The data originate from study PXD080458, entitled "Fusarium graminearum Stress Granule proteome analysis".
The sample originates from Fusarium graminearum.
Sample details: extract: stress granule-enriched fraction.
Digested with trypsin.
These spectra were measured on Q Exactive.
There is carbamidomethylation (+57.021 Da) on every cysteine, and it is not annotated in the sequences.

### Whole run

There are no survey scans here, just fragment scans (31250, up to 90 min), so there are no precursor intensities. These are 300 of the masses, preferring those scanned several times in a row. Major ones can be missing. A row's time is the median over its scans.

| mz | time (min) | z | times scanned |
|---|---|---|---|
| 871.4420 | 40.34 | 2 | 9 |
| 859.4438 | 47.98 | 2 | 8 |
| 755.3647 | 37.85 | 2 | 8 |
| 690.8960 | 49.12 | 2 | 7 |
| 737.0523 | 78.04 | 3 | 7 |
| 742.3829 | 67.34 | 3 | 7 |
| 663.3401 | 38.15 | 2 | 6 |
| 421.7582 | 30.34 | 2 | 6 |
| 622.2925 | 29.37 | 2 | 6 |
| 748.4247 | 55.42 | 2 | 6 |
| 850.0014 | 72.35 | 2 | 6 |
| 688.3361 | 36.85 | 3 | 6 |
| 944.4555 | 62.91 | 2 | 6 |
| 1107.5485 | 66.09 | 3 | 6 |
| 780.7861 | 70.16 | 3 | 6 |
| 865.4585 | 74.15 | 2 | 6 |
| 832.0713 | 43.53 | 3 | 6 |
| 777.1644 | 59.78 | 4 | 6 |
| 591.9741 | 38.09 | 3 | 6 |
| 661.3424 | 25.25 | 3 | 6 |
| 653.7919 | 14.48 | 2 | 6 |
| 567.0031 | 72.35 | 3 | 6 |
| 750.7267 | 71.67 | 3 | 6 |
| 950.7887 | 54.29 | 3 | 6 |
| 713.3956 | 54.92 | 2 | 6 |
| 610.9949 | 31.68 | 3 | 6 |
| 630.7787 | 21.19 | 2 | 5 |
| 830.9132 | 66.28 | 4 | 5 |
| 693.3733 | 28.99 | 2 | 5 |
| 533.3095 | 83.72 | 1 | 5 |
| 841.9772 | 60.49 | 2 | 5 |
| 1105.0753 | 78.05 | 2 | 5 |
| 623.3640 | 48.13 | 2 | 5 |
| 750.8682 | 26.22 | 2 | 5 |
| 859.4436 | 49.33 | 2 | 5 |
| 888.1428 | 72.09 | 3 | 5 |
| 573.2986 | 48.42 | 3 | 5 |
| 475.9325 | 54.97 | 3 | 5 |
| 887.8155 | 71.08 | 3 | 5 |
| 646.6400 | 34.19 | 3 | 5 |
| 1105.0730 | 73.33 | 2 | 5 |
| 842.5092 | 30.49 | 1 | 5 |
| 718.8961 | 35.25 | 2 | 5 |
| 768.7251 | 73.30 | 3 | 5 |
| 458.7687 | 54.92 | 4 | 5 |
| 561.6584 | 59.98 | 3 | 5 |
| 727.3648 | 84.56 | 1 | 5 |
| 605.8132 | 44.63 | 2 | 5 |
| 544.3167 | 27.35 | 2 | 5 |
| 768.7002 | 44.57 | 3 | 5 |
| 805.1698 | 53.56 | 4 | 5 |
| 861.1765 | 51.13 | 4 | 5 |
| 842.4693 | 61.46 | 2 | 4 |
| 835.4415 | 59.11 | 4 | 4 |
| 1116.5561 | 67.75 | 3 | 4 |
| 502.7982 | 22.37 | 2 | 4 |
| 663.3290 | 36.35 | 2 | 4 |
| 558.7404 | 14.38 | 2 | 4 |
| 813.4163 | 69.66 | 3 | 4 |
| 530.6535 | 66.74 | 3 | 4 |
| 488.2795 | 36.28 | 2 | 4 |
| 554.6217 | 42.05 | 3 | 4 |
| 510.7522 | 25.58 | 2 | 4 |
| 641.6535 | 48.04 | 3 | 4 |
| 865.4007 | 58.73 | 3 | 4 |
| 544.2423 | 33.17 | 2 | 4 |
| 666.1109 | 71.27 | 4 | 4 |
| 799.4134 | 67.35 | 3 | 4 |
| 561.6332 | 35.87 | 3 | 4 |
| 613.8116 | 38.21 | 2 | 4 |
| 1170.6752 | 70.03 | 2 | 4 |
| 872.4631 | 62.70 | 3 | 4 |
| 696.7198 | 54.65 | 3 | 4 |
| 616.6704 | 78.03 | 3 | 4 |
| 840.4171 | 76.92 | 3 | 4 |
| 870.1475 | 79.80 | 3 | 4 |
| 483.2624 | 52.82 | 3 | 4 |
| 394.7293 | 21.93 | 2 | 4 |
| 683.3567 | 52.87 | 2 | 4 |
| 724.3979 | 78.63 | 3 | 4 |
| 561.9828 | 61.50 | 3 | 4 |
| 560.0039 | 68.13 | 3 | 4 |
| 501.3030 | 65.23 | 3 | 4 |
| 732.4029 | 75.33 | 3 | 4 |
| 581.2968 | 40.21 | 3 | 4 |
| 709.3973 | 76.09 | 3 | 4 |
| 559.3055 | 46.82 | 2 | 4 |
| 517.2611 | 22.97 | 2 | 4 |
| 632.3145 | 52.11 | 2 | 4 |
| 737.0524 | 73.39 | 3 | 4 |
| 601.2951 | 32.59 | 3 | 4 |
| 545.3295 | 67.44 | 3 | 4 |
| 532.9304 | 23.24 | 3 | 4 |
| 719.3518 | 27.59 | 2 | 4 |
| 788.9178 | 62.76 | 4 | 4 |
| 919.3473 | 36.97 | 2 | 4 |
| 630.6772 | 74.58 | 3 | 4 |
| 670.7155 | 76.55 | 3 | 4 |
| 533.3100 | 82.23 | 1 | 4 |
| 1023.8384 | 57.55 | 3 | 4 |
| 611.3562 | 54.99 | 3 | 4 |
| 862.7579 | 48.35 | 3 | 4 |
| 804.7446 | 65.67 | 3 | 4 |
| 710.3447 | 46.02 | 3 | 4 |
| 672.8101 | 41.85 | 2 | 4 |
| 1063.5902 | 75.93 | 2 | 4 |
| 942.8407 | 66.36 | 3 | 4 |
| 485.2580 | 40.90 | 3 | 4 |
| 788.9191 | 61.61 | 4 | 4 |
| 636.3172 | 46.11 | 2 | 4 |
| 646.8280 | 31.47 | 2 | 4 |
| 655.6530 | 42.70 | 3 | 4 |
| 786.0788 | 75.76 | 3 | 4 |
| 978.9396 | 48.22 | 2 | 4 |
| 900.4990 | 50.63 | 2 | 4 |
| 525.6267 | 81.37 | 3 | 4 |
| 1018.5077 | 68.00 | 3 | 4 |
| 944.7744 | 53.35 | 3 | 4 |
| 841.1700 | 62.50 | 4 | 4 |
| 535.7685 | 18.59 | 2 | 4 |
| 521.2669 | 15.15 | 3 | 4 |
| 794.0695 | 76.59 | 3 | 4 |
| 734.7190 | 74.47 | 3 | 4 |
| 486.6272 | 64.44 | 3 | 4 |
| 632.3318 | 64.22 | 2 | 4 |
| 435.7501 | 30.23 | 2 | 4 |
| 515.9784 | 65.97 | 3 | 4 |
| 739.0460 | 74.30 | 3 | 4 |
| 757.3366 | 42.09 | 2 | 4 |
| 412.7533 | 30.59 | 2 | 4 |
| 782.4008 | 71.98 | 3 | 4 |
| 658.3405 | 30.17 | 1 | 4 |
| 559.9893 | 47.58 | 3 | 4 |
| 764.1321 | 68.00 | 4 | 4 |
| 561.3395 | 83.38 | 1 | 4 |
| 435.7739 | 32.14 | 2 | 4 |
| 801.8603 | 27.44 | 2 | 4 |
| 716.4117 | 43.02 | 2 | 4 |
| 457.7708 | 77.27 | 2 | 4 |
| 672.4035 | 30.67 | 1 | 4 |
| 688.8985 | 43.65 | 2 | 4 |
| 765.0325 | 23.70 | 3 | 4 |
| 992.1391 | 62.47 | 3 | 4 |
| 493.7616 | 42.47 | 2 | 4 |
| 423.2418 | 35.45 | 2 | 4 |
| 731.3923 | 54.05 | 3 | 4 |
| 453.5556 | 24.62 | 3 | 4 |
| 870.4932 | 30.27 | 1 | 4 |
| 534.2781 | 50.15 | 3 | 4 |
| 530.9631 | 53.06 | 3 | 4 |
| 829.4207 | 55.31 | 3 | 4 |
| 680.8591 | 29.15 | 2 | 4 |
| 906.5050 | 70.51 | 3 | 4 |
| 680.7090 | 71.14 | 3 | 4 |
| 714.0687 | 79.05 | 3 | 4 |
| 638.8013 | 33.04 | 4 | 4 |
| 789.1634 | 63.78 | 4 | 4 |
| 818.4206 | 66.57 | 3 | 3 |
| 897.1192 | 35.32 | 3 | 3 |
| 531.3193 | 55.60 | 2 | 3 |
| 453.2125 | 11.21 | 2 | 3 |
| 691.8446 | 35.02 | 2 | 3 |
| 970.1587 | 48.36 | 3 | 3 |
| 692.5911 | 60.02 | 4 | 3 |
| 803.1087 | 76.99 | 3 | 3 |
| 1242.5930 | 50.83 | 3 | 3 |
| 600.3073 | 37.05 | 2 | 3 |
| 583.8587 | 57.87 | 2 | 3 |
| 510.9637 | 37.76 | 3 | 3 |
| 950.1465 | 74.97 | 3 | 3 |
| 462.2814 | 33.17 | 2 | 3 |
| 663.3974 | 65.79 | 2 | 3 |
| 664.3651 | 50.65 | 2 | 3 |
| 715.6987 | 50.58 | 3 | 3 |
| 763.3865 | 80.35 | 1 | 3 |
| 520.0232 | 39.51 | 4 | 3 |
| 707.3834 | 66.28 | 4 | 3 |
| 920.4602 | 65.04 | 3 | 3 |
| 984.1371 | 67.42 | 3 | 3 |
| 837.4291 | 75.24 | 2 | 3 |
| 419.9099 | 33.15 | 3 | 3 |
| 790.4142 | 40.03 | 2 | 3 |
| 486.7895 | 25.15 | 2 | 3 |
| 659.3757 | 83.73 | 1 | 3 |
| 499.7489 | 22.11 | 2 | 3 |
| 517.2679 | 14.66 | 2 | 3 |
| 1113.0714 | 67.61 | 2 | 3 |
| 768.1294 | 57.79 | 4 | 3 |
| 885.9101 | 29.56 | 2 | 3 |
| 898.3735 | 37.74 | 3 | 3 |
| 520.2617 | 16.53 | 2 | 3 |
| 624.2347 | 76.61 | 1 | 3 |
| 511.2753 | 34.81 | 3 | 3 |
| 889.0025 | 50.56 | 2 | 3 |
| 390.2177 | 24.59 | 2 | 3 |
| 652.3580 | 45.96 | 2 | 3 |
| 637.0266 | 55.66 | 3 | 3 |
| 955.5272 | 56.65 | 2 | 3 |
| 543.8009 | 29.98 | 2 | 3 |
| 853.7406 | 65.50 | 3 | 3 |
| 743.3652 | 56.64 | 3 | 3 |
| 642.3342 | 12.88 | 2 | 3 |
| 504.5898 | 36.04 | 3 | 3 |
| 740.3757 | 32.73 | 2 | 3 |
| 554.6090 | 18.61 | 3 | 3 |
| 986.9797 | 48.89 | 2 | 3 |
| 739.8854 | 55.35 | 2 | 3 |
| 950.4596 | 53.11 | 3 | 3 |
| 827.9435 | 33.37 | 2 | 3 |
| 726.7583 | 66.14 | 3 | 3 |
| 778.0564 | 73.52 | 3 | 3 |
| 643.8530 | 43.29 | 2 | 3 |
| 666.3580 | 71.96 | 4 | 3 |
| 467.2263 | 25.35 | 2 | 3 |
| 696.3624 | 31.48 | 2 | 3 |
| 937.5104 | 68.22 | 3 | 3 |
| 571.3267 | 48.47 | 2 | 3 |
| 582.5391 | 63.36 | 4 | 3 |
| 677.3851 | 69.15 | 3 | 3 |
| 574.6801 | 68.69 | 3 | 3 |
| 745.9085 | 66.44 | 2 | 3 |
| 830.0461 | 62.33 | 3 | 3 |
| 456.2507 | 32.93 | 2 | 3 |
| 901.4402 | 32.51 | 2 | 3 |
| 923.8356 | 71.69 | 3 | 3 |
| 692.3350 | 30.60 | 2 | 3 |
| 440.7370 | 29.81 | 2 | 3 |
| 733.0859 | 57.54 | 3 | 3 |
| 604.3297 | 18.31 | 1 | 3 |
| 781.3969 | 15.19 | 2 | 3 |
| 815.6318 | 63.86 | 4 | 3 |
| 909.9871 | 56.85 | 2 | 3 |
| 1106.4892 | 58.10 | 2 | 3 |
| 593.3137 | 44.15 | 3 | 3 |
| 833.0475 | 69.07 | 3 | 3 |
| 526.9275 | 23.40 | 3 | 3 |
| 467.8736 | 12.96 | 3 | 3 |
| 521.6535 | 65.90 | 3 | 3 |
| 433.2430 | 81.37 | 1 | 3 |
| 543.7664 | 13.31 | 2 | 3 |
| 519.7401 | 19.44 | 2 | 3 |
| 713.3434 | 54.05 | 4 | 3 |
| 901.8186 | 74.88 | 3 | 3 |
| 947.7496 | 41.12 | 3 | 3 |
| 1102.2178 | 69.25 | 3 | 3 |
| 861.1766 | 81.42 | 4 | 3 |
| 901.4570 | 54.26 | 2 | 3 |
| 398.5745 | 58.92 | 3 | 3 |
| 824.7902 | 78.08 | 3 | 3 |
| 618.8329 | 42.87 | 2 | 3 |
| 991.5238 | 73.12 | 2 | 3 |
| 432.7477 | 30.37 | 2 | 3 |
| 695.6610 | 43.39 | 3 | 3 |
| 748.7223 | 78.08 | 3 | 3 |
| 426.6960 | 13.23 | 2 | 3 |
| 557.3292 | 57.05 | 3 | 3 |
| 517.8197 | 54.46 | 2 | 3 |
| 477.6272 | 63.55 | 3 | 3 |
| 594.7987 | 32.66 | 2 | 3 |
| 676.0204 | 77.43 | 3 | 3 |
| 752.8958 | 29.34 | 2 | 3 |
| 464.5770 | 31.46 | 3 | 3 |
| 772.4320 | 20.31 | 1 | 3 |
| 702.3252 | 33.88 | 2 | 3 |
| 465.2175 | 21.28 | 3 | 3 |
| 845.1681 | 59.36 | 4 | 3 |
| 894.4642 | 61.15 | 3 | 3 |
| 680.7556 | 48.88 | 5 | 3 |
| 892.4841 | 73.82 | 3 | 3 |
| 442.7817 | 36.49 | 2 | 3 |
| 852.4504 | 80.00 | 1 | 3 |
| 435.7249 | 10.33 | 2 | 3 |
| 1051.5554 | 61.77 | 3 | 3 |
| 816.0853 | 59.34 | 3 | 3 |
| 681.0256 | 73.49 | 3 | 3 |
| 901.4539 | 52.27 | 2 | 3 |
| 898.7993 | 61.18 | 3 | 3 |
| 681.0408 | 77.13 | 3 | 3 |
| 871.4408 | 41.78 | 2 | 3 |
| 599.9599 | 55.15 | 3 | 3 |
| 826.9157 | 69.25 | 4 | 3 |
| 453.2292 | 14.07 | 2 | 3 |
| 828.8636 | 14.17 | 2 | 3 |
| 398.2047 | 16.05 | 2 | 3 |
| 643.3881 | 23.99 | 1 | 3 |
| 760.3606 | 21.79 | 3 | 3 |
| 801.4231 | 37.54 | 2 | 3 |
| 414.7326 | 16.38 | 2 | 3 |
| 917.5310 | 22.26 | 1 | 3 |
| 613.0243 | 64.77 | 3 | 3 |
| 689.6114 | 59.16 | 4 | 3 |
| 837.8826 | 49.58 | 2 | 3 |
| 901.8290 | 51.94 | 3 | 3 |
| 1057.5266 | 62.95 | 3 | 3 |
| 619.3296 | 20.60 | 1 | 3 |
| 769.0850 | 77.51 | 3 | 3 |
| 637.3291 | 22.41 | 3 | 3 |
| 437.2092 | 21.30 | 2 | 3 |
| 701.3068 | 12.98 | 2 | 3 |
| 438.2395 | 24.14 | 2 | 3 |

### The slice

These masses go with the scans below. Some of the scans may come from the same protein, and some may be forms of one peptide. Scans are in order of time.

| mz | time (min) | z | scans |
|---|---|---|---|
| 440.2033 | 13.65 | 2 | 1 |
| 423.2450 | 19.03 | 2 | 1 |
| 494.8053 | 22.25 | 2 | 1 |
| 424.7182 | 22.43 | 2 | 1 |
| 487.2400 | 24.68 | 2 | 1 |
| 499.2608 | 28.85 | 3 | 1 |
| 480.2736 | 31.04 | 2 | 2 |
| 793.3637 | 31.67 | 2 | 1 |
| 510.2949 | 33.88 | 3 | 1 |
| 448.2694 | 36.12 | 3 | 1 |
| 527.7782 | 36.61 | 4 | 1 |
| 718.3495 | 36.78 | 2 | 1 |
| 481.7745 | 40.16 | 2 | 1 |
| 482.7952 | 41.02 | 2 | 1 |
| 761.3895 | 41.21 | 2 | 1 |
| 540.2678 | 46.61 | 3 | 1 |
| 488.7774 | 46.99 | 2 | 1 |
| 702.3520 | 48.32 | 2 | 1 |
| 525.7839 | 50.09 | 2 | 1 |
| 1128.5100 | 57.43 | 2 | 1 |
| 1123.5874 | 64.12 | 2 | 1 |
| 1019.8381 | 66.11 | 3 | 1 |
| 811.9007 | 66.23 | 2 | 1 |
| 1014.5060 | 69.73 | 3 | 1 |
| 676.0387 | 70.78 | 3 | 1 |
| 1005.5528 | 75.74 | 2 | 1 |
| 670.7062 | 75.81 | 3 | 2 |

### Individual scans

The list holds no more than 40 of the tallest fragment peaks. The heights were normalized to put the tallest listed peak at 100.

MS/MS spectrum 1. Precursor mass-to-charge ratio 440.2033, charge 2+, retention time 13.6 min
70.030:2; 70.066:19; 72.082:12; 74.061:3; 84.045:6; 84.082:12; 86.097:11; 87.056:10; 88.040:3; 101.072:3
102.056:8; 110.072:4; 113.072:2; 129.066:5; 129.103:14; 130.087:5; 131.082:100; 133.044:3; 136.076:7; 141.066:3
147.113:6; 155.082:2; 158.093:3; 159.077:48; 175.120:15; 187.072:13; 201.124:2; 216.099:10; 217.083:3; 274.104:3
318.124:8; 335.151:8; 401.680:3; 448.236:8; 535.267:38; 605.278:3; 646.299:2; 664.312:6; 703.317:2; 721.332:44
Assignments: 84.045 = Imm-E-H2O, 86.097 = Imm-L/I, 101.072 = internal AG-CO, 102.056 = Imm-E, 129.066 = internal AG, 131.082 = a(2), 133.044 = Imm-C(cam), 141.066 = b(2)-H2O, 158.093 = y(1)-NH3, 159.077 = b(2), 175.120 = y(1), 187.072 = internal GE, 201.124 = internal SL, 216.099 = b(3), 217.083 = internal ES, 274.104 = internal GES, 318.124 = y(2)-NH3, 335.151 = y(2), 448.236 = y(3), 535.267 = y(4), 646.299 = y(5)-H2O, 664.312 = y(5), 703.317 = y(6)-H2O, 721.332 = y(6)
Proposed peptides:
- SAGESLCR (high)
Protein: Uncharacterized protein (FUG_LOCUS145386, A0A2H3GAL8, Gibberella zeae)

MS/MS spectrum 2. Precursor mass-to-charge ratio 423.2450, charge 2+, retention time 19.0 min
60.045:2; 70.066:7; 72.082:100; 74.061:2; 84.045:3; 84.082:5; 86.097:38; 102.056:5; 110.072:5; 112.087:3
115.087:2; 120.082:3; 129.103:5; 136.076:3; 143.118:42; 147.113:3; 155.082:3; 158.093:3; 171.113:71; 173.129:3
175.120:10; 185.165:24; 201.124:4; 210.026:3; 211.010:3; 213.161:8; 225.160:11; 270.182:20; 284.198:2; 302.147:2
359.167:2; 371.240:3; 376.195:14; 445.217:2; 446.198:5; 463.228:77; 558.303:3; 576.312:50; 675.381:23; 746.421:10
Assignments: 60.045 = Imm-S, 72.082 = Imm-V, 86.097 = Imm-L/I, 112.087 = Imm-R-NH3, 143.118 = a(2), 158.093 = y(1)-NH3, 171.113 = b(2), 173.129 = internal IS-CO, 175.120 = y(1), 185.165 = internal VI-CO, 201.124 = internal IS, 213.161 = internal VI, 270.182 = b(3), 284.198 = internal AVI, 302.147 = y(3)-NH3, 359.167 = y(4)-NH3, 376.195 = y(4), 445.217 = y(5)-H2O, 446.198 = y(5)-NH3, 463.228 = y(5), 558.303 = y(6)-H2O, 576.312 = y(6), 675.381 = y(7), 746.421 = y(8)
Proposed peptides:
- VAVISGGSR (high)
Protein: Uncharacterized protein (FUG_LOCUS145386, A0A2H3GAL8, Gibberella zeae)

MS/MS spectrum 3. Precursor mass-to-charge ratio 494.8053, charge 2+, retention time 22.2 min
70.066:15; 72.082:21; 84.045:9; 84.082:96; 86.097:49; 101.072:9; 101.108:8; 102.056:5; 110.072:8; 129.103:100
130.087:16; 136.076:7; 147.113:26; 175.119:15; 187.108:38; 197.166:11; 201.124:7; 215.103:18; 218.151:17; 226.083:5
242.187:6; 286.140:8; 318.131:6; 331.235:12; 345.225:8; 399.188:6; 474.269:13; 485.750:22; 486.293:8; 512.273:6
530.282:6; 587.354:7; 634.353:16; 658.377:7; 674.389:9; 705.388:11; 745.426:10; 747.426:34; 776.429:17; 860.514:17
Assignments: 72.082 = Imm-V, 84.045 = Imm-E-H2O, 84.082 = Imm-K-NH3, 86.097 = Imm-L/I, 101.108 = a(1), 102.056 = Imm-E, 129.103 = y(1)-H2O, 130.087 = y(1)-NH3, 147.113 = y(1), 201.124 = y(2)-NH3, 218.151 = y(2), 242.187 = b(2), 318.131 = internal SET, 331.235 = y(3), 486.293 = prec-NH3++, 658.377 = b(6), 747.426 = y(7), 860.514 = y(8)
Proposed peptides:
- KLSETVLAK (high)
Protein: Transketolase (FUG_LOCUS179012, A0A4E9DG88, Gibberella zeae)
Probable second peptide in the scan: DVAAGTLSTR, charge 2, m/z 495.76; its peaks: 175.119 = y(1), 215.103 = b(2), 286.140 = b(3), 634.353 = y(6), 705.388 = y(7), 776.429 = y(8)

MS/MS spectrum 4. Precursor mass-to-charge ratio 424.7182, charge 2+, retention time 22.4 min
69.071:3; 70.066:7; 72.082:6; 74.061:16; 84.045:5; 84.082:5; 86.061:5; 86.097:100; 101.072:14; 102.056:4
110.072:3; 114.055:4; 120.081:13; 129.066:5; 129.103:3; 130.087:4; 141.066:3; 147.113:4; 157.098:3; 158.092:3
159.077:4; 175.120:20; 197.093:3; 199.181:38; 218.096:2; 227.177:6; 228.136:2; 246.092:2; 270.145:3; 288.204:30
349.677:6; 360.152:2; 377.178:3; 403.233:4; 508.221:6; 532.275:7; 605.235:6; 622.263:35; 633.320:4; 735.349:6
Assignments: 86.097 = Imm-L/I, 158.092 = y(1)-NH3, 175.120 = y(1), 199.181 = a(2), 218.096 = internal NM-CO, 227.177 = b(2), 228.136 = internal IN, 246.092 = internal NM, 360.152 = y(3)-NH3, 377.178 = y(3), 508.221 = y(4), 605.235 = y(5)-NH3, 622.263 = y(5), 735.349 = y(6)
Proposed peptides:
- IINMSDR (high)
Protein: NAD-dependent epimerase/dehydratase domain-containing protein (FUG_LOCUS220948, A0A4E9E060, Gibberella zeae)

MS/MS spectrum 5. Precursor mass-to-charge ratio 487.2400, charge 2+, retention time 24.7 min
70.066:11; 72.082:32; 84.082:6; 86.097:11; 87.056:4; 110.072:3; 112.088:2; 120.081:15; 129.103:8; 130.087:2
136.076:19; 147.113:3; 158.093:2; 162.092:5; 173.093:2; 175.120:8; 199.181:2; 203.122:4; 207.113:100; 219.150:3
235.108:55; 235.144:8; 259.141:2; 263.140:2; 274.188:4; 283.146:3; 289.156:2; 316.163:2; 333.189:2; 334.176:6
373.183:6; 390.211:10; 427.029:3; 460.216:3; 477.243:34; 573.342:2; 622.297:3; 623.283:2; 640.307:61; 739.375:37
Assignments: 72.082 = Imm-V, 112.088 = Imm-R-NH3, 120.081 = Imm-F, 136.076 = Imm-Y, 158.093 = y(1)-NH3, 175.120 = y(1), 207.113 = a(2), 235.108 = b(2), 235.144 = internal VY-CO, 259.141 = y(2)-NH3, 263.140 = internal VY, 316.163 = b(3)-H2O, 333.189 = y(3), 334.176 = b(3), 373.183 = y(4)-NH3, 390.211 = y(4), 460.216 = y(5)-NH3, 477.243 = y(5), 622.297 = y(6)-H2O, 623.283 = b(6)-H2O, 640.307 = y(6), 739.375 = y(7)
Proposed peptides:
- SFVYSGGTR (high)
Protein: NAD-dependent epimerase/dehydratase domain-containing protein (FUG_LOCUS220948, A0A4E9E060, Gibberella zeae)

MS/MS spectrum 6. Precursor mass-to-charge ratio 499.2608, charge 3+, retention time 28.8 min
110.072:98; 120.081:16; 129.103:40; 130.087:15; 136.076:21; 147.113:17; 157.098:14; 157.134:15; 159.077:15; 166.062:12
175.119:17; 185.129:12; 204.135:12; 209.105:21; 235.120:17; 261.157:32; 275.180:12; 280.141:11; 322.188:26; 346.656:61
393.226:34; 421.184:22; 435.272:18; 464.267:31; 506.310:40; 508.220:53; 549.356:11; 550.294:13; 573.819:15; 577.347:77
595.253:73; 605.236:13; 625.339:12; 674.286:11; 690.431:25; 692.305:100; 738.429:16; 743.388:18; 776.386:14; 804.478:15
Assignments: 110.072 = Imm-H, 129.103 = y(1)-H2O, 130.087 = y(1)-NH3, 147.113 = y(1), 157.134 = a(2), 185.129 = b(2), 204.135 = y(2), 209.105 = internal HA, 261.157 = y(3), 280.141 = internal HAA, 322.188 = internal AIH, 346.656 = y(7)++, 393.226 = internal AIHA, 421.184 = y(4), 435.272 = b(4), 506.310 = b(5), 508.220 = y(5), 549.356 = a(6), 577.347 = b(6), 595.253 = y(6), 690.431 = b(7), 692.305 = y(7), 804.478 = b(8)
Proposed peptides:
- IAIHAALNPSSCGGK (high)
Protein: NAD-dependent epimerase/dehydratase domain-containing protein (FUG_LOCUS220948, A0A4E9E060, Gibberella zeae)

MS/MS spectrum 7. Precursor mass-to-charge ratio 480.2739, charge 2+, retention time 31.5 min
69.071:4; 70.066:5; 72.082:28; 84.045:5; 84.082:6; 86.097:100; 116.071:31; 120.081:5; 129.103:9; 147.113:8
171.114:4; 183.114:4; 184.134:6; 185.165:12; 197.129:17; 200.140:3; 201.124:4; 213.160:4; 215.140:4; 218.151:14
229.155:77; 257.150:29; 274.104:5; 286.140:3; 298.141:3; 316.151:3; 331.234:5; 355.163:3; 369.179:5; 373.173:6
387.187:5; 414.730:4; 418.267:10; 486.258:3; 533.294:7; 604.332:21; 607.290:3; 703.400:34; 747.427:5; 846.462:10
Assignments: no ion series assigned
Proposed peptides: not identified

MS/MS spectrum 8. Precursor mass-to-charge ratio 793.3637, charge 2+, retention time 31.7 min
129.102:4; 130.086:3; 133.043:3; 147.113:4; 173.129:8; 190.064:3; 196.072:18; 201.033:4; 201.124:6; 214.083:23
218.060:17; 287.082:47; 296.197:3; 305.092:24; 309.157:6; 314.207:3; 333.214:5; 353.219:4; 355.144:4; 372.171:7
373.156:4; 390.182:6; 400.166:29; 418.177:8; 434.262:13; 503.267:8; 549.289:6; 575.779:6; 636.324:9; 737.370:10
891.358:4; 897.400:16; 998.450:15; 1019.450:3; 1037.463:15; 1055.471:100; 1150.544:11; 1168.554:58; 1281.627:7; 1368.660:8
Assignments: 129.102 = y(1)-H2O, 130.086 = y(1)-NH3, 133.043 = Imm-C(cam), 147.113 = y(1), 173.129 = internal SI-CO, 190.064 = a(2), 201.124 = internal SI, 218.060 = b(2), 287.082 = b(3)-H2O, 296.197 = internal SIL-H2O, 305.092 = b(3), 314.207 = internal SIL, 333.214 = y(3), 390.182 = a(4), 400.166 = b(4)-H2O, 418.177 = b(4), 434.262 = y(4), 549.289 = y(5), 575.779 = y(11)-H2O++, 636.324 = y(6), 737.370 = y(7), 897.400 = y(8), 998.450 = y(9), 1037.463 = y(10)-H2O, 1055.471 = y(10), 1150.544 = y(11)-H2O, 1168.554 = y(11), 1281.627 = y(12), 1368.660 = y(13)
Proposed peptides:
- GCSILGTCTSDTSVK (high)
Protein: Uncharacterized protein (FUG_LOCUS145386, A0A2H3GAL8, Gibberella zeae)

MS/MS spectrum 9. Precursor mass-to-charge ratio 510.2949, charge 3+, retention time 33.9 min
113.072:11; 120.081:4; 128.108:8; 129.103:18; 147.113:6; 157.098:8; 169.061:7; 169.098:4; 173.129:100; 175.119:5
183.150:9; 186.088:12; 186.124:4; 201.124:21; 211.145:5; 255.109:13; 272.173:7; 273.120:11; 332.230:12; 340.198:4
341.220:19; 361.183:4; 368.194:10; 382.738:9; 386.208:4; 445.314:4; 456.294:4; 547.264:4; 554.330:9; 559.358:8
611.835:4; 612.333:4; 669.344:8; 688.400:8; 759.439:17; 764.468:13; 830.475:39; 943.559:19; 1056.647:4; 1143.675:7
Assignments: 175.119 = y(1), 830.475 = b(7), 943.559 = b(8)
Proposed peptides:
- MRATTRILPNLSR (very low)
Protein: FAD-binding FR-type domain-containing protein (I1S771, Gibberella zeae), if the peptide is right

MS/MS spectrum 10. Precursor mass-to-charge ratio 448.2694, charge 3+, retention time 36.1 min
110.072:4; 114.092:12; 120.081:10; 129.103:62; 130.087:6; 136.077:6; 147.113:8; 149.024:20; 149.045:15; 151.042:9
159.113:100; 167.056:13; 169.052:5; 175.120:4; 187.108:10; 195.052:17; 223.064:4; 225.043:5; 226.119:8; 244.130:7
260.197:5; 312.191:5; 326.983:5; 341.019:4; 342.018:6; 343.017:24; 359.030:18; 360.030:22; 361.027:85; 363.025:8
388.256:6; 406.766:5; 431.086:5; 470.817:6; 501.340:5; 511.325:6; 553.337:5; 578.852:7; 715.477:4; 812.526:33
Assignments: 129.103 = y(1)-H2O, 130.087 = y(1)-NH3, 147.113 = y(1), 159.113 = a(2), 187.108 = b(2), 260.197 = y(2), 312.191 = internal PTL, 388.256 = y(3), 406.766 = y(7)++, 470.817 = y(8)++, 501.340 = y(4), 553.337 = internal PTLIQ, 578.852 = y(10)++, 715.477 = y(6), 812.526 = y(7)
Proposed peptides:
- SVTDKPTLIQLK (high)
Protein: Transketolase (FUG_LOCUS179012, A0A4E9DG88, Gibberella zeae)

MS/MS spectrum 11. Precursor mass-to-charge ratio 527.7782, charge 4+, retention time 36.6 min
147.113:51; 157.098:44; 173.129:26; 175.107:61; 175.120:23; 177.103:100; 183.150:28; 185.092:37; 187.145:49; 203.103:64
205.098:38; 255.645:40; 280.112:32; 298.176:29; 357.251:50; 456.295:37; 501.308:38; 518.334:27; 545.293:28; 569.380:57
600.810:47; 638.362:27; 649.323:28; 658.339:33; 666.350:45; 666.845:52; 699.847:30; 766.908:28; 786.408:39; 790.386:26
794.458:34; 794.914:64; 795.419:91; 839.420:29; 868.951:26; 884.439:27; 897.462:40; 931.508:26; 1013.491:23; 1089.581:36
Assignments: 147.113 = y(1), 157.098 = internal GV, 175.107 = a(2), 177.103 = internal GF-CO, 185.092 = b(2)-H2O, 203.103 = b(2), 205.098 = internal GF, 298.176 = b(3)-H2O, 357.251 = y(3), 501.308 = y(5), 545.293 = y(11)++, 600.810 = y(12)-NH3++, 638.362 = y(6), 649.323 = b(13)-NH3++, 666.350 = y(13)++, 786.408 = y(16)-NH3++, 794.458 = y(8), 794.914 = y(16)++, 795.419 = y(16)++ iso1, 931.508 = y(9), 1089.581 = y(11)
Proposed peptides:
- TTIGFGSLNQGTHGVHGSPLK (high)
Protein: Transketolase (FUG_LOCUS179012, A0A4E9DG88, Gibberella zeae)

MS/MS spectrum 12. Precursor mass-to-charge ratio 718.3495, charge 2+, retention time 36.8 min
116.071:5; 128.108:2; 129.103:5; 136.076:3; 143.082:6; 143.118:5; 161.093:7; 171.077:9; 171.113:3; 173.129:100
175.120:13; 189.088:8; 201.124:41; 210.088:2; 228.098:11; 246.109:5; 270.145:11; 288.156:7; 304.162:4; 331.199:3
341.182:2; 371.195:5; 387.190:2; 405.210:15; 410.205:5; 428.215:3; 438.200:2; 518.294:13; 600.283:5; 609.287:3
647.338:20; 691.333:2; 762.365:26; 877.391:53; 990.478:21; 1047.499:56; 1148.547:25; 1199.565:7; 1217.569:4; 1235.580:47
Assignments: 143.118 = internal GL-CO, 161.093 = internal ST-CO, 171.077 = internal ST-H2O, 171.113 = internal GL, 173.129 = a(2), 175.120 = y(1), 189.088 = internal ST, 201.124 = b(2), 228.098 = internal STG-H2O, 246.109 = internal STG, 270.145 = b(3)-H2O, 288.156 = b(3), 304.162 = y(2), 371.195 = b(4)-H2O, 387.190 = internal TGLD, 405.210 = y(3), 428.215 = b(5)-H2O, 518.294 = y(4), 609.287 = y(11)-H2O++, 647.338 = y(5), 762.365 = y(6), 877.391 = y(7), 990.478 = y(8), 1047.499 = y(9), 1148.547 = y(10), 1217.569 = y(11)-H2O, 1235.580 = y(11)
Proposed peptides:
- SLSTGLDDEITER (high)
Protein: Uncharacterized protein (FUG_LOCUS145386, A0A2H3GAL8, Gibberella zeae)

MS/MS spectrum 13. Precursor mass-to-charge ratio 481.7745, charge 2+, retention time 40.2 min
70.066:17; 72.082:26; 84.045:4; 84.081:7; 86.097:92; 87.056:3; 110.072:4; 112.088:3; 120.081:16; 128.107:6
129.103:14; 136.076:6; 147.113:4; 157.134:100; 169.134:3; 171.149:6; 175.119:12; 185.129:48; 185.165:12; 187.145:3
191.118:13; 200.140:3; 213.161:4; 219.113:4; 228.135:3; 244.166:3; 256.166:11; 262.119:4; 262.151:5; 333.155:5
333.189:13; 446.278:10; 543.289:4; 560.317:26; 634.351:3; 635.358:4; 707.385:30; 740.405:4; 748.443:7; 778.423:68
Assignments: 86.097 = Imm-L/I, 87.056 = Imm-N, 112.088 = Imm-R-NH3, 120.081 = Imm-F, 157.134 = a(2), 175.119 = y(1), 185.129 = b(2), 191.118 = internal AF-CO, 200.140 = internal NL-CO, 219.113 = internal AF, 228.135 = internal NL, 256.166 = b(3), 262.119 = internal FN, 262.151 = y(2), 333.155 = internal AFN, 333.189 = y(3), 543.289 = y(5)-NH3, 560.317 = y(5), 707.385 = y(6), 778.423 = y(7)
Proposed peptides:
- AIAFNLASR (high)
Protein: Uncharacterized protein (FUG_LOCUS145386, A0A2H3GAL8, Gibberella zeae)

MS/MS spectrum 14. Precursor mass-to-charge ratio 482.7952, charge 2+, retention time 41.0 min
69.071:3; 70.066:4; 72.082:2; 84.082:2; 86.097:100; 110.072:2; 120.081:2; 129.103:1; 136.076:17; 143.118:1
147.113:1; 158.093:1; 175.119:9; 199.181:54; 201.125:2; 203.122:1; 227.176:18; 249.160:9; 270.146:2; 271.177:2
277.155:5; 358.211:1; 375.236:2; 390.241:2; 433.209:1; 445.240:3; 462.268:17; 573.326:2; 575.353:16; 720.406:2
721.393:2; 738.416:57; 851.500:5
Assignments: 86.097 = Imm-L/I, 136.076 = Imm-Y, 158.093 = y(1)-NH3, 175.119 = y(1), 199.181 = a(2), 201.125 = internal IS, 227.176 = b(2), 249.160 = internal IY-CO, 271.177 = y(2)-NH3, 277.155 = internal IY, 358.211 = y(3)-NH3, 375.236 = y(3), 390.241 = b(3), 445.240 = y(4)-NH3, 462.268 = y(4), 575.353 = y(5), 720.406 = y(6)-H2O, 721.393 = y(6)-NH3, 738.416 = y(6), 851.500 = y(7)
Proposed peptides:
- IIYISSIR (high)
Protein: Uncharacterized protein (FUG_LOCUS145386, A0A2H3GAL8, Gibberella zeae)

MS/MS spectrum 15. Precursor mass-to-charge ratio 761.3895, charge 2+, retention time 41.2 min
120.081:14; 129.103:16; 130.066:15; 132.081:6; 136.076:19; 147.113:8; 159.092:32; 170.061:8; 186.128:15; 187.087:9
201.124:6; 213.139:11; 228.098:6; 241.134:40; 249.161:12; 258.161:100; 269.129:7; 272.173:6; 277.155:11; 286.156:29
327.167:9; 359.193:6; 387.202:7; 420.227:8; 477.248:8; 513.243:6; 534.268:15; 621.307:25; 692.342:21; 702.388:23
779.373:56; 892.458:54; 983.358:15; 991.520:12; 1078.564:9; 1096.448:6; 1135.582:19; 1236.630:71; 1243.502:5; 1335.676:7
Assignments: 129.103 = y(1)-H2O, 147.113 = y(1), 159.092 = Imm-W, 201.124 = internal VT, 258.161 = a(2), 286.156 = b(2), 359.193 = internal ISAS, 387.202 = b(3), 420.227 = y(3), 477.248 = y(4), 513.243 = b(5)-H2O, 534.268 = y(5), 621.307 = y(6), 692.342 = y(7), 779.373 = y(8), 892.458 = y(9), 991.520 = y(10), 1078.564 = y(11), 1135.582 = y(12), 1236.630 = y(13), 1335.676 = y(14)
Proposed peptides:
- WVTGSVISASGGCIK (high)
Protein: Uncharacterized protein (FUG_LOCUS145386, A0A2H3GAL8, Gibberella zeae)

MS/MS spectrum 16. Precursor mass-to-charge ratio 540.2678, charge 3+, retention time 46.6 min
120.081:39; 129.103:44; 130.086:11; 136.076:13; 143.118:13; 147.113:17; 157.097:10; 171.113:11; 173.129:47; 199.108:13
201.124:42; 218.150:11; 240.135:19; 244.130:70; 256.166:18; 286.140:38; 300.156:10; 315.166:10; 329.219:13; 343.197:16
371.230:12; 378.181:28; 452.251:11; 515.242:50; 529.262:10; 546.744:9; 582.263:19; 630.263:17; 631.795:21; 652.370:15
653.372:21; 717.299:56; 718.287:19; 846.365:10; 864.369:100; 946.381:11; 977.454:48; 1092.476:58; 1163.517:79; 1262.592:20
Assignments: 120.081 = Imm-F, 129.103 = y(1)-H2O, 130.086 = y(1)-NH3, 143.118 = internal VA-CO, 147.113 = y(1), 157.097 = internal GV, 171.113 = internal VA, 173.129 = a(2), 201.124 = b(2), 218.150 = y(2), 240.135 = b(3)-H2O, 244.130 = internal SGV, 256.166 = internal GVV, 286.140 = internal VAD, 300.156 = internal ADI, 343.197 = internal SGVV, 378.181 = y(3), 515.242 = y(4), 546.744 = y(9)++, 582.263 = y(10)++, 630.263 = y(5), 631.795 = y(11)++, 717.299 = y(6), 846.365 = y(7)-H2O, 864.369 = y(7), 977.454 = y(8), 1092.476 = y(9), 1163.517 = y(10), 1262.592 = y(11)
Proposed peptides:
- ISGVVADIFSDHCAK (high)
Protein: Uncharacterized protein (FUG_LOCUS145386, A0A2H3GAL8, Gibberella zeae)

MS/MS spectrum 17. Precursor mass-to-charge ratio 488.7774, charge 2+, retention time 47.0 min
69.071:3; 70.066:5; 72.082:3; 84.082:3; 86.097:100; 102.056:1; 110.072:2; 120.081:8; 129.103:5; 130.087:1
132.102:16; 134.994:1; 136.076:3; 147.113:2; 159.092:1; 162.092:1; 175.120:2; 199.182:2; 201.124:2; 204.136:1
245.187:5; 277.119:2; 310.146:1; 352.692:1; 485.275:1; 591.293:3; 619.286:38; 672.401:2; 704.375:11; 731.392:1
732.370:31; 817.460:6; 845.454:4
Assignments: 86.097 = Imm-L/I, 102.056 = Imm-E, 120.081 = Imm-F, 132.102 = y(1), 245.187 = y(2), 310.146 = b(5)++, 591.293 = a(5), 619.286 = b(5), 704.375 = a(6), 732.370 = b(6), 817.460 = a(7), 845.454 = b(7)
Proposed peptides:
- FRDAEIIL (fairly high)
Protein: NAD-dependent epimerase/dehydratase domain-containing protein (FUG_LOCUS220948, A0A4E9E060, Gibberella zeae)

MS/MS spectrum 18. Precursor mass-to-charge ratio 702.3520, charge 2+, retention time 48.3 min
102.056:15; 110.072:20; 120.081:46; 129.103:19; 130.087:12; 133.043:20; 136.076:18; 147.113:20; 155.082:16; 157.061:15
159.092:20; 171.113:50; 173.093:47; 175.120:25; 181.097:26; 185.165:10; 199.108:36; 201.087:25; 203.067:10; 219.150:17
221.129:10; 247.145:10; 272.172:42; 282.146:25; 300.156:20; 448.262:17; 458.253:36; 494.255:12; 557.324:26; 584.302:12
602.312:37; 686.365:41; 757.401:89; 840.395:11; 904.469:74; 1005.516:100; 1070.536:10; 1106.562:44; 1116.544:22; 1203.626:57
Assignments: 102.056 = Imm-E, 120.081 = Imm-F, 159.092 = Imm-W, 171.113 = internal PT-CO, 173.093 = a(2), 175.120 = y(1), 181.097 = internal PT-H2O, 199.108 = internal PT, 201.087 = b(2), 272.172 = y(2), 282.146 = internal PTT-H2O, 300.156 = internal PTT, 458.253 = y(3), 494.255 = y(8)-H2O++, 557.324 = y(4), 602.312 = y(10)++, 686.365 = y(5), 757.401 = y(6), 904.469 = y(7), 1005.516 = y(8), 1106.562 = y(9), 1203.626 = y(10)
Proposed peptides:
- AEPTTFAEVWPR (high)
Protein: NAD-dependent epimerase/dehydratase domain-containing protein (FUG_LOCUS220948, A0A4E9E060, Gibberella zeae)

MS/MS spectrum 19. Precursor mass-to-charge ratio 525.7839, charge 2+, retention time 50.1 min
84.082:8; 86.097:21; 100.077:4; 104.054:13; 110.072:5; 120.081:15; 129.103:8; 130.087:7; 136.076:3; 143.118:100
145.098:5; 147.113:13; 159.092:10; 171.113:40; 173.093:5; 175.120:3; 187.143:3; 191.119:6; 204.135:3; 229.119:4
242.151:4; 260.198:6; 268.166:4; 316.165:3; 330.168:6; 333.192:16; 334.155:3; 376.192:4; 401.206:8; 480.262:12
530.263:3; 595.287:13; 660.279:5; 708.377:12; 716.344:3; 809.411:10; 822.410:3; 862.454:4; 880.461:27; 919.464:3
Assignments: 84.082 = Imm-K-NH3, 86.097 = Imm-L/I, 120.081 = Imm-F, 129.103 = y(1)-H2O, 130.087 = y(1)-NH3, 143.118 = a(2), 145.098 = internal AT-CO, 147.113 = y(1), 159.092 = Imm-W, 171.113 = b(2), 173.093 = internal AT, 229.119 = internal ID, 242.151 = b(3), 316.165 = y(2)-NH3, 330.168 = internal TID, 333.192 = y(2), 334.155 = internal FW, 401.206 = internal ATID, 480.262 = y(3), 595.287 = y(4), 708.377 = y(5), 809.411 = y(6), 862.454 = y(7)-H2O, 880.461 = y(7)
Proposed peptides:
- AVATIDFWK (high)
Protein: Transketolase (FUG_LOCUS179012, A0A4E9DG88, Gibberella zeae)

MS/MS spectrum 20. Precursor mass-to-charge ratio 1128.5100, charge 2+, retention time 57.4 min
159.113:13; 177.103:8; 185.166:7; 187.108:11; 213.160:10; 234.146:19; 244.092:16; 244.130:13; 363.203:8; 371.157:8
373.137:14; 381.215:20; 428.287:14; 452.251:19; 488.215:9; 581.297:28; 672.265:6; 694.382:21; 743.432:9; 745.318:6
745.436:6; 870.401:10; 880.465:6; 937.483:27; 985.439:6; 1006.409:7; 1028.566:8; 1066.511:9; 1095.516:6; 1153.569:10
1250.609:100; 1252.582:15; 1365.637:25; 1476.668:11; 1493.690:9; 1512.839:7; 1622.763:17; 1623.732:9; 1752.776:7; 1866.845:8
Assignments: 159.113 = a(2), 187.108 = b(2), 234.146 = y(2), 244.092 = internal NE, 244.130 = b(3), 363.203 = y(3)-H2O, 371.157 = internal PSEG, 373.137 = internal NEE, 381.215 = y(3), 452.251 = y(4), 488.215 = b(5)-NH3, 581.297 = y(5), 694.382 = y(6), 745.318 = b(7)-H2O, 880.465 = y(7), 937.483 = y(8), 1006.409 = b(9), 1066.511 = y(9), 1153.569 = y(10), 1250.609 = y(11), 1365.637 = y(12), 1476.668 = y(13)-NH3, 1493.690 = y(13), 1622.763 = y(14)
Proposed peptides:
- SVGFNEEQDPSEGWIEAFSK (high)
Protein: NAD-dependent epimerase/dehydratase domain-containing protein (FUG_LOCUS220948, A0A4E9E060, Gibberella zeae)

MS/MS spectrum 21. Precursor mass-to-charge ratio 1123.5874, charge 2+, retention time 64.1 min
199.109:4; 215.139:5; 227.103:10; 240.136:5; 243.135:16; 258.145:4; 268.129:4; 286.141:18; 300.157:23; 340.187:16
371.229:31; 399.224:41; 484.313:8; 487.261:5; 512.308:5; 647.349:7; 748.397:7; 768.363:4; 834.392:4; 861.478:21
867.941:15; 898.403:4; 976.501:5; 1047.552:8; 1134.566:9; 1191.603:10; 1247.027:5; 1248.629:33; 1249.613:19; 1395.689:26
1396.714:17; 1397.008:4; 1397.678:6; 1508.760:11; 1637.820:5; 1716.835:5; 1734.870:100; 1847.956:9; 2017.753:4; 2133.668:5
Assignments: 199.109 = internal PE-CO, 215.139 = a(2), 227.103 = internal PE, 243.135 = b(2), 268.129 = internal EGV-H2O, 286.141 = internal EGV, 300.157 = b(3), 340.187 = internal IPE, 371.229 = a(4), 399.224 = b(4), 484.313 = a(5), 512.308 = b(5), 647.349 = y(6), 748.397 = y(7), 861.478 = y(8), 867.941 = y(17)++, 976.501 = y(9), 1047.552 = y(10), 1134.566 = y(11), 1191.603 = y(12), 1248.629 = y(13), 1395.689 = y(14), 1508.760 = y(15), 1637.820 = y(16), 1734.870 = y(17), 1847.956 = y(18)
Proposed peptides:
- IEGVIPELFGGSADLTGSNLTR (high)
Protein: Transketolase (FUG_LOCUS179012, A0A4E9DG88, Gibberella zeae)

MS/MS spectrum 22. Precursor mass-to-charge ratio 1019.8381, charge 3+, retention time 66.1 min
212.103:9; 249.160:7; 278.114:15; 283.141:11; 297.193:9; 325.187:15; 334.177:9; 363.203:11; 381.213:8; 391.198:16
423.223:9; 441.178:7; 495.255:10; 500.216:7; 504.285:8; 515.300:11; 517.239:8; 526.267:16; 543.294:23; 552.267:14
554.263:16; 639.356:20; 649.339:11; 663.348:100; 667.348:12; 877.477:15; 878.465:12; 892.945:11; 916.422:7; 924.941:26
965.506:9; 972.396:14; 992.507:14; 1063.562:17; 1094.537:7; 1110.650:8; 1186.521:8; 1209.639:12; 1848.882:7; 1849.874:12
Assignments: 212.103 = internal PGG, 278.114 = b(3), 283.141 = internal PAN, 325.187 = internal IPGG, 334.177 = internal YGI, 363.203 = y(3)-H2O, 381.213 = y(3), 391.198 = b(4), 423.223 = internal PPLD, 495.255 = y(4), 517.239 = internal PANYA, 526.267 = a(5), 543.294 = internal PGGIFA, 552.267 = internal PPLDE, 554.263 = b(5), 639.356 = a(6), 649.339 = b(6)-H2O, 663.348 = y(6), 667.348 = b(6), 877.477 = y(8), 892.945 = y(17)-CH4SO++, 916.422 = y(17)-NH3++, 924.941 = y(17)++, 992.507 = y(9), 1209.639 = b(12), 1848.882 = y(17), 1849.874 = y(17) iso1
Proposed peptides:
- GYGIYIPGGIFAPPLDESM[Oxidation]ADTIPANYAK (fairly high)
Protein: NAD-dependent epimerase/dehydratase domain-containing protein (FUG_LOCUS220948, A0A4E9E060, Gibberella zeae)

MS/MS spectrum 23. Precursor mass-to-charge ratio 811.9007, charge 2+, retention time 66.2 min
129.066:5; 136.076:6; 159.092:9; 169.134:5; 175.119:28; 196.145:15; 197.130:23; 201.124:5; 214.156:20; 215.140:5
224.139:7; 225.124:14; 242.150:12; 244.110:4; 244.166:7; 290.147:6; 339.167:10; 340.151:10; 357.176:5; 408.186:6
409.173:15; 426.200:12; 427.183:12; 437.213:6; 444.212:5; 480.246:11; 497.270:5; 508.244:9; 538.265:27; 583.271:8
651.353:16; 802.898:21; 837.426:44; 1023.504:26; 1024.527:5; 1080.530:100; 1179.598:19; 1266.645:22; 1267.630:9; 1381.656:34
Assignments: 159.092 = Imm-W, 175.119 = y(1), 197.130 = internal LT-H2O, 214.156 = a(2), 215.140 = internal LT, 224.139 = b(2)-H2O, 225.124 = b(2)-NH3, 242.150 = b(2), 244.110 = internal GW, 290.147 = y(2), 339.167 = b(3)-H2O, 340.151 = b(3)-NH3, 357.176 = b(3), 426.200 = b(4)-H2O, 427.183 = b(4)-NH3, 437.213 = y(3), 444.212 = b(4), 538.265 = y(4), 583.271 = b(6)-NH3, 651.353 = y(5), 802.898 = prec-H2O++, 837.426 = y(6), 1023.504 = y(7), 1080.530 = y(8), 1179.598 = y(9), 1266.645 = y(10), 1381.656 = y(11)
Proposed peptides:
- QLDSVGWWLTFDR (high)
Protein: NAD-dependent epimerase/dehydratase domain-containing protein (FUG_LOCUS220948, A0A4E9E060, Gibberella zeae)

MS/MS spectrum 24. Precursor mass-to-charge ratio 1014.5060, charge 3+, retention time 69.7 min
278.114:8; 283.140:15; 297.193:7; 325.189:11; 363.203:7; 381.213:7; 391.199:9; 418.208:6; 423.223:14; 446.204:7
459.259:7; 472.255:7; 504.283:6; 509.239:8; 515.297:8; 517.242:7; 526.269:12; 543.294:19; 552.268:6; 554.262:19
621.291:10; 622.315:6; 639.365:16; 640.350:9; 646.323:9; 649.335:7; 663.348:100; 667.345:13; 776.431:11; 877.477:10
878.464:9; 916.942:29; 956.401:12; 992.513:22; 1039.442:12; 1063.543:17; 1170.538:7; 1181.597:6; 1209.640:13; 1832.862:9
Compared with scan 22, the neutral mass is about 16.00 Da lighter. Shared peaks include that scan's b(4), b(5), b(6), b(12), y(3), y(6), y(8) and y(9). Shifted by that mass, divided by the ion's charge: scan 22's y(17) to 1832.862, y(17)++ to 916.942.
Assignments: 278.114 = b(3), 283.140 = internal PAN, 325.189 = internal IPGG, 363.203 = y(3)-H2O, 381.213 = y(3), 391.199 = b(4), 423.223 = internal PPLD, 446.204 = internal PANY, 472.255 = internal PGGIF, 517.242 = internal PANYA, 526.269 = a(5), 543.294 = internal PGGIFA, 552.268 = internal PPLDE, 554.262 = b(5), 646.323 = y(6)-NH3, 649.335 = b(6)-H2O, 663.348 = y(6), 667.345 = b(6), 776.431 = y(7), 877.477 = y(8), 916.942 = y(17)++, 992.513 = y(9), 1063.543 = y(10), 1209.640 = b(12), 1832.862 = y(17)
Proposed peptides:
- GYGIYIPGGIFAPPLDESMADTIPANYAK (fairly high)
Protein: NAD-dependent epimerase/dehydratase domain-containing protein (FUG_LOCUS220948, A0A4E9E060, Gibberella zeae)

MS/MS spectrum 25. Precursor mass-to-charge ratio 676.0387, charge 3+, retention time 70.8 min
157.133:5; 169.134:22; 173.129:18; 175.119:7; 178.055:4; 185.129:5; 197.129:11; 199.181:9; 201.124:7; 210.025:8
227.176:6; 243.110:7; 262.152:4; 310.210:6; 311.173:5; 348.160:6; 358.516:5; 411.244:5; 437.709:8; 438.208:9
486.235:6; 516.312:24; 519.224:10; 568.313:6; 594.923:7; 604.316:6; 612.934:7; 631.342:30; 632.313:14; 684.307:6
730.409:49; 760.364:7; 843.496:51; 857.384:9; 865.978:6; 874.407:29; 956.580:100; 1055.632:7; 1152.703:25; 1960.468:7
Assignments: 169.134 = internal PV-CO, 173.129 = a(2), 175.119 = y(1), 197.129 = internal PV, 199.181 = internal LI-CO, 201.124 = b(2), 227.176 = internal LI, 243.110 = internal QN, 310.210 = internal PVL, 311.173 = internal NPV, 348.160 = b(3), 516.312 = y(4), 519.224 = b(5), 568.313 = b(6)-CH4SO, 604.316 = a(6), 631.342 = y(5), 632.313 = b(6), 730.409 = y(6), 760.364 = b(7), 843.496 = y(7), 857.384 = b(8)-NH3, 874.407 = b(8), 956.580 = y(8), 1152.703 = y(10)
Proposed peptides:
- SLM[Oxidation]GNIQNPVLIVDELVR (high)
Protein: Uncharacterized protein (FUG_LOCUS145386, A0A2H3GAL8, Gibberella zeae)

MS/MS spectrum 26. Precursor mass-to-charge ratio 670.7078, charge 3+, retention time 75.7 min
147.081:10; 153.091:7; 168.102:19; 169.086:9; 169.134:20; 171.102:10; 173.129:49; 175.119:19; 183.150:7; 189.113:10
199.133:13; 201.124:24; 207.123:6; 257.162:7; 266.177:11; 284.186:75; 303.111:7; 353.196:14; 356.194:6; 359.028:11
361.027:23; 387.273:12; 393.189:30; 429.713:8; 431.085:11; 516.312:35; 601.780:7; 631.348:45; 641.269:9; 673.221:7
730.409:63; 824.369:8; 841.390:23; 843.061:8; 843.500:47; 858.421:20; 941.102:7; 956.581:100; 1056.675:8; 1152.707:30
Relative to scan 25, this peptide measures about 15.99 Da lighter. Recurring here: scan 25's b(2), y(1), y(4), y(5), y(6), y(7), y(8) and y(10). Moved by the same mass: scan 25's b(8) to 858.421.
Assignments: 173.129 = a(2), 175.119 = y(1), 201.124 = b(2), 257.162 = y(2)-NH3, 303.111 = internal MGN, 356.194 = internal NIQ, 387.273 = y(3), 516.312 = y(4), 631.348 = y(5), 730.409 = y(6), 841.390 = b(8)-NH3, 843.500 = y(7), 858.421 = b(8), 956.581 = y(8), 1152.707 = y(10)
Proposed peptides:
- SLMGNIQNPVLIVDELVR (high)
Protein: Uncharacterized protein (FUG_LOCUS145386, A0A2H3GAL8, Gibberella zeae)

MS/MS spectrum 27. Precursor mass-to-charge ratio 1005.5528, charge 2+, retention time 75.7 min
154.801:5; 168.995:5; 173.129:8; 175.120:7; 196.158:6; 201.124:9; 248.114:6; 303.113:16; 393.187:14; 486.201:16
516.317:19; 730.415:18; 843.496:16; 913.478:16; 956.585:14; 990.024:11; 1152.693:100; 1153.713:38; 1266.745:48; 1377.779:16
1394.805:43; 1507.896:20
The same neutral mass as scan 26, in a different charge state and at about the same time. Shared peaks include that scan's b(2), y(1), y(4), y(6), y(7), y(8) and y(10).
Assignments: 173.129 = a(2), 175.120 = y(1), 201.124 = b(2), 303.113 = internal MGN, 486.201 = b(5)-NH3, 516.317 = y(4), 730.415 = y(6), 843.496 = y(7), 956.585 = y(8), 1152.693 = y(10), 1266.745 = y(11), 1377.779 = y(12)-NH3, 1394.805 = y(12), 1507.896 = y(13)
Proposed peptides:
- SLMGNIQNPVLIVDELVR (high)
Protein: Uncharacterized protein (FUG_LOCUS145386, A0A2H3GAL8, Gibberella zeae)

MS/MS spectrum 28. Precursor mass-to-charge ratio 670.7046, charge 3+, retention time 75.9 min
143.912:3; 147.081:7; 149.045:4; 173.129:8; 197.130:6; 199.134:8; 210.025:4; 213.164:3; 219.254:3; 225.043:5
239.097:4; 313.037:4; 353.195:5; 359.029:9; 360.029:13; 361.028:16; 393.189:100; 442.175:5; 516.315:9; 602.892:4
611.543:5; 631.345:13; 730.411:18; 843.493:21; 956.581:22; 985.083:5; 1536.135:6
Same neutral mass as scan 27, at another charge and at about the same time. Shared peaks include that scan's y(4), y(6), y(7) and y(8).
Assignments: 173.129 = a(2), 516.315 = y(4), 631.345 = y(5), 730.411 = y(6), 843.493 = y(7), 956.581 = y(8)
Proposed peptides:
- SLMGNIQNPVLIVDELVR (fairly high)
Protein: Uncharacterized protein (FUG_LOCUS145386, A0A2H3GAL8, Gibberella zeae)

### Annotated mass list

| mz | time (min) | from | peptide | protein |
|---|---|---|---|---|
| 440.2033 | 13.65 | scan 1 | SAGESLCR | Uncharacterized protein (A0A2H3GAL8) |
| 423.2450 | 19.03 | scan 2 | VAVISGGSR | Uncharacterized protein (A0A2H3GAL8) |
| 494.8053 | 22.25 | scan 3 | KLSETVLAK | Transketolase (A0A4E9DG88) |
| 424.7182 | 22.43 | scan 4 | IINMSDR | NAD-dependent epimerase/dehydratase domain-containing protein (A0A4E9E060) |
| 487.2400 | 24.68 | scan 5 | SFVYSGGTR | NAD-dependent epimerase/dehydratase domain-containing protein (A0A4E9E060) |
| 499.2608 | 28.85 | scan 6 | IAIHAALNPSSCGGK | NAD-dependent epimerase/dehydratase domain-containing protein (A0A4E9E060) |
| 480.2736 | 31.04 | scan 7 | unknown | - |
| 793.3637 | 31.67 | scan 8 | GCSILGTCTSDTSVK | Uncharacterized protein (A0A2H3GAL8) |
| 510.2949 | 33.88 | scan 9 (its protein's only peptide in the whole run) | MRATTRILPNLSR (only a guess) | FAD-binding FR-type domain-containing protein (I1S771), if the peptide is right (rests on one peptide) |
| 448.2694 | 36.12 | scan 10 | SVTDKPTLIQLK | Transketolase (A0A4E9DG88) |
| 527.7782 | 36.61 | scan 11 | TTIGFGSLNQGTHGVHGSPLK | Transketolase (A0A4E9DG88) |
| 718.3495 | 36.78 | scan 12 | SLSTGLDDEITER | Uncharacterized protein (A0A2H3GAL8) |
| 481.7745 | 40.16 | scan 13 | AIAFNLASR | Uncharacterized protein (A0A2H3GAL8) |
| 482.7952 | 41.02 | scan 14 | IIYISSIR | Uncharacterized protein (A0A2H3GAL8) |
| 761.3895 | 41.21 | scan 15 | WVTGSVISASGGCIK | Uncharacterized protein (A0A2H3GAL8) |
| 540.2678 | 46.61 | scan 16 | ISGVVADIFSDHCAK | Uncharacterized protein (A0A2H3GAL8) |
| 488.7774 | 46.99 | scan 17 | FRDAEIIL | NAD-dependent epimerase/dehydratase domain-containing protein (A0A4E9E060) |
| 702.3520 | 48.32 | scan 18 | AEPTTFAEVWPR | NAD-dependent epimerase/dehydratase domain-containing protein (A0A4E9E060) |
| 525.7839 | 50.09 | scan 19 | AVATIDFWK | Transketolase (A0A4E9DG88) |
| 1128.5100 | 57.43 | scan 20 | SVGFNEEQDPSEGWIEAFSK | NAD-dependent epimerase/dehydratase domain-containing protein (A0A4E9E060) |
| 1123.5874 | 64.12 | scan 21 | IEGVIPELFGGSADLTGSNLTR | Transketolase (A0A4E9DG88) |
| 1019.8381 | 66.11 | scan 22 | GYGIYIPGGIFAPPLDESM[Oxidation]ADTIPANYAK | NAD-dependent epimerase/dehydratase domain-containing protein (A0A4E9E060) |
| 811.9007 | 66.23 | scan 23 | QLDSVGWWLTFDR | NAD-dependent epimerase/dehydratase domain-containing protein (A0A4E9E060) |
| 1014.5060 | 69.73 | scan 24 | GYGIYIPGGIFAPPLDESMADTIPANYAK | NAD-dependent epimerase/dehydratase domain-containing protein (A0A4E9E060) |
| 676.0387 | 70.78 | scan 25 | SLM[Oxidation]GNIQNPVLIVDELVR | Uncharacterized protein (A0A2H3GAL8) |
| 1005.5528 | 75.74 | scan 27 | SLMGNIQNPVLIVDELVR | Uncharacterized protein (A0A2H3GAL8) |
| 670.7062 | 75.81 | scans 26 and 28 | SLMGNIQNPVLIVDELVR | Uncharacterized protein (A0A2H3GAL8) |

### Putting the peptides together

- Scans 1, 2, 8, 12, 13, 14, 15, 16, 25, 26, 27 and 28: 9 peptides of Uncharacterized protein (FUG_LOCUS145386, A0A2H3GAL8, Gibberella zeae). These scans cover residues 13-21, 26-62, 77-91, 131-148, 158-165, 181-188 and 266-280 of its 282 residues.
- Scans 3, 10, 11, 19 and 21: 5 peptides of Transketolase (FUG_LOCUS179012, A0A4E9DG88, Gibberella zeae). These scans cover residues 237-269, 360-390 and 673-681 of its 698 residues.
- Scans 4, 5, 6, 17, 18, 20, 22, 23 and 24: 8 peptides of NAD-dependent epimerase/dehydratase domain-containing protein (FUG_LOCUS220948, A0A4E9E060, Gibberella zeae). These scans cover residues 132-169, 256-289, 335-347 and 356-383 of its 680 residues.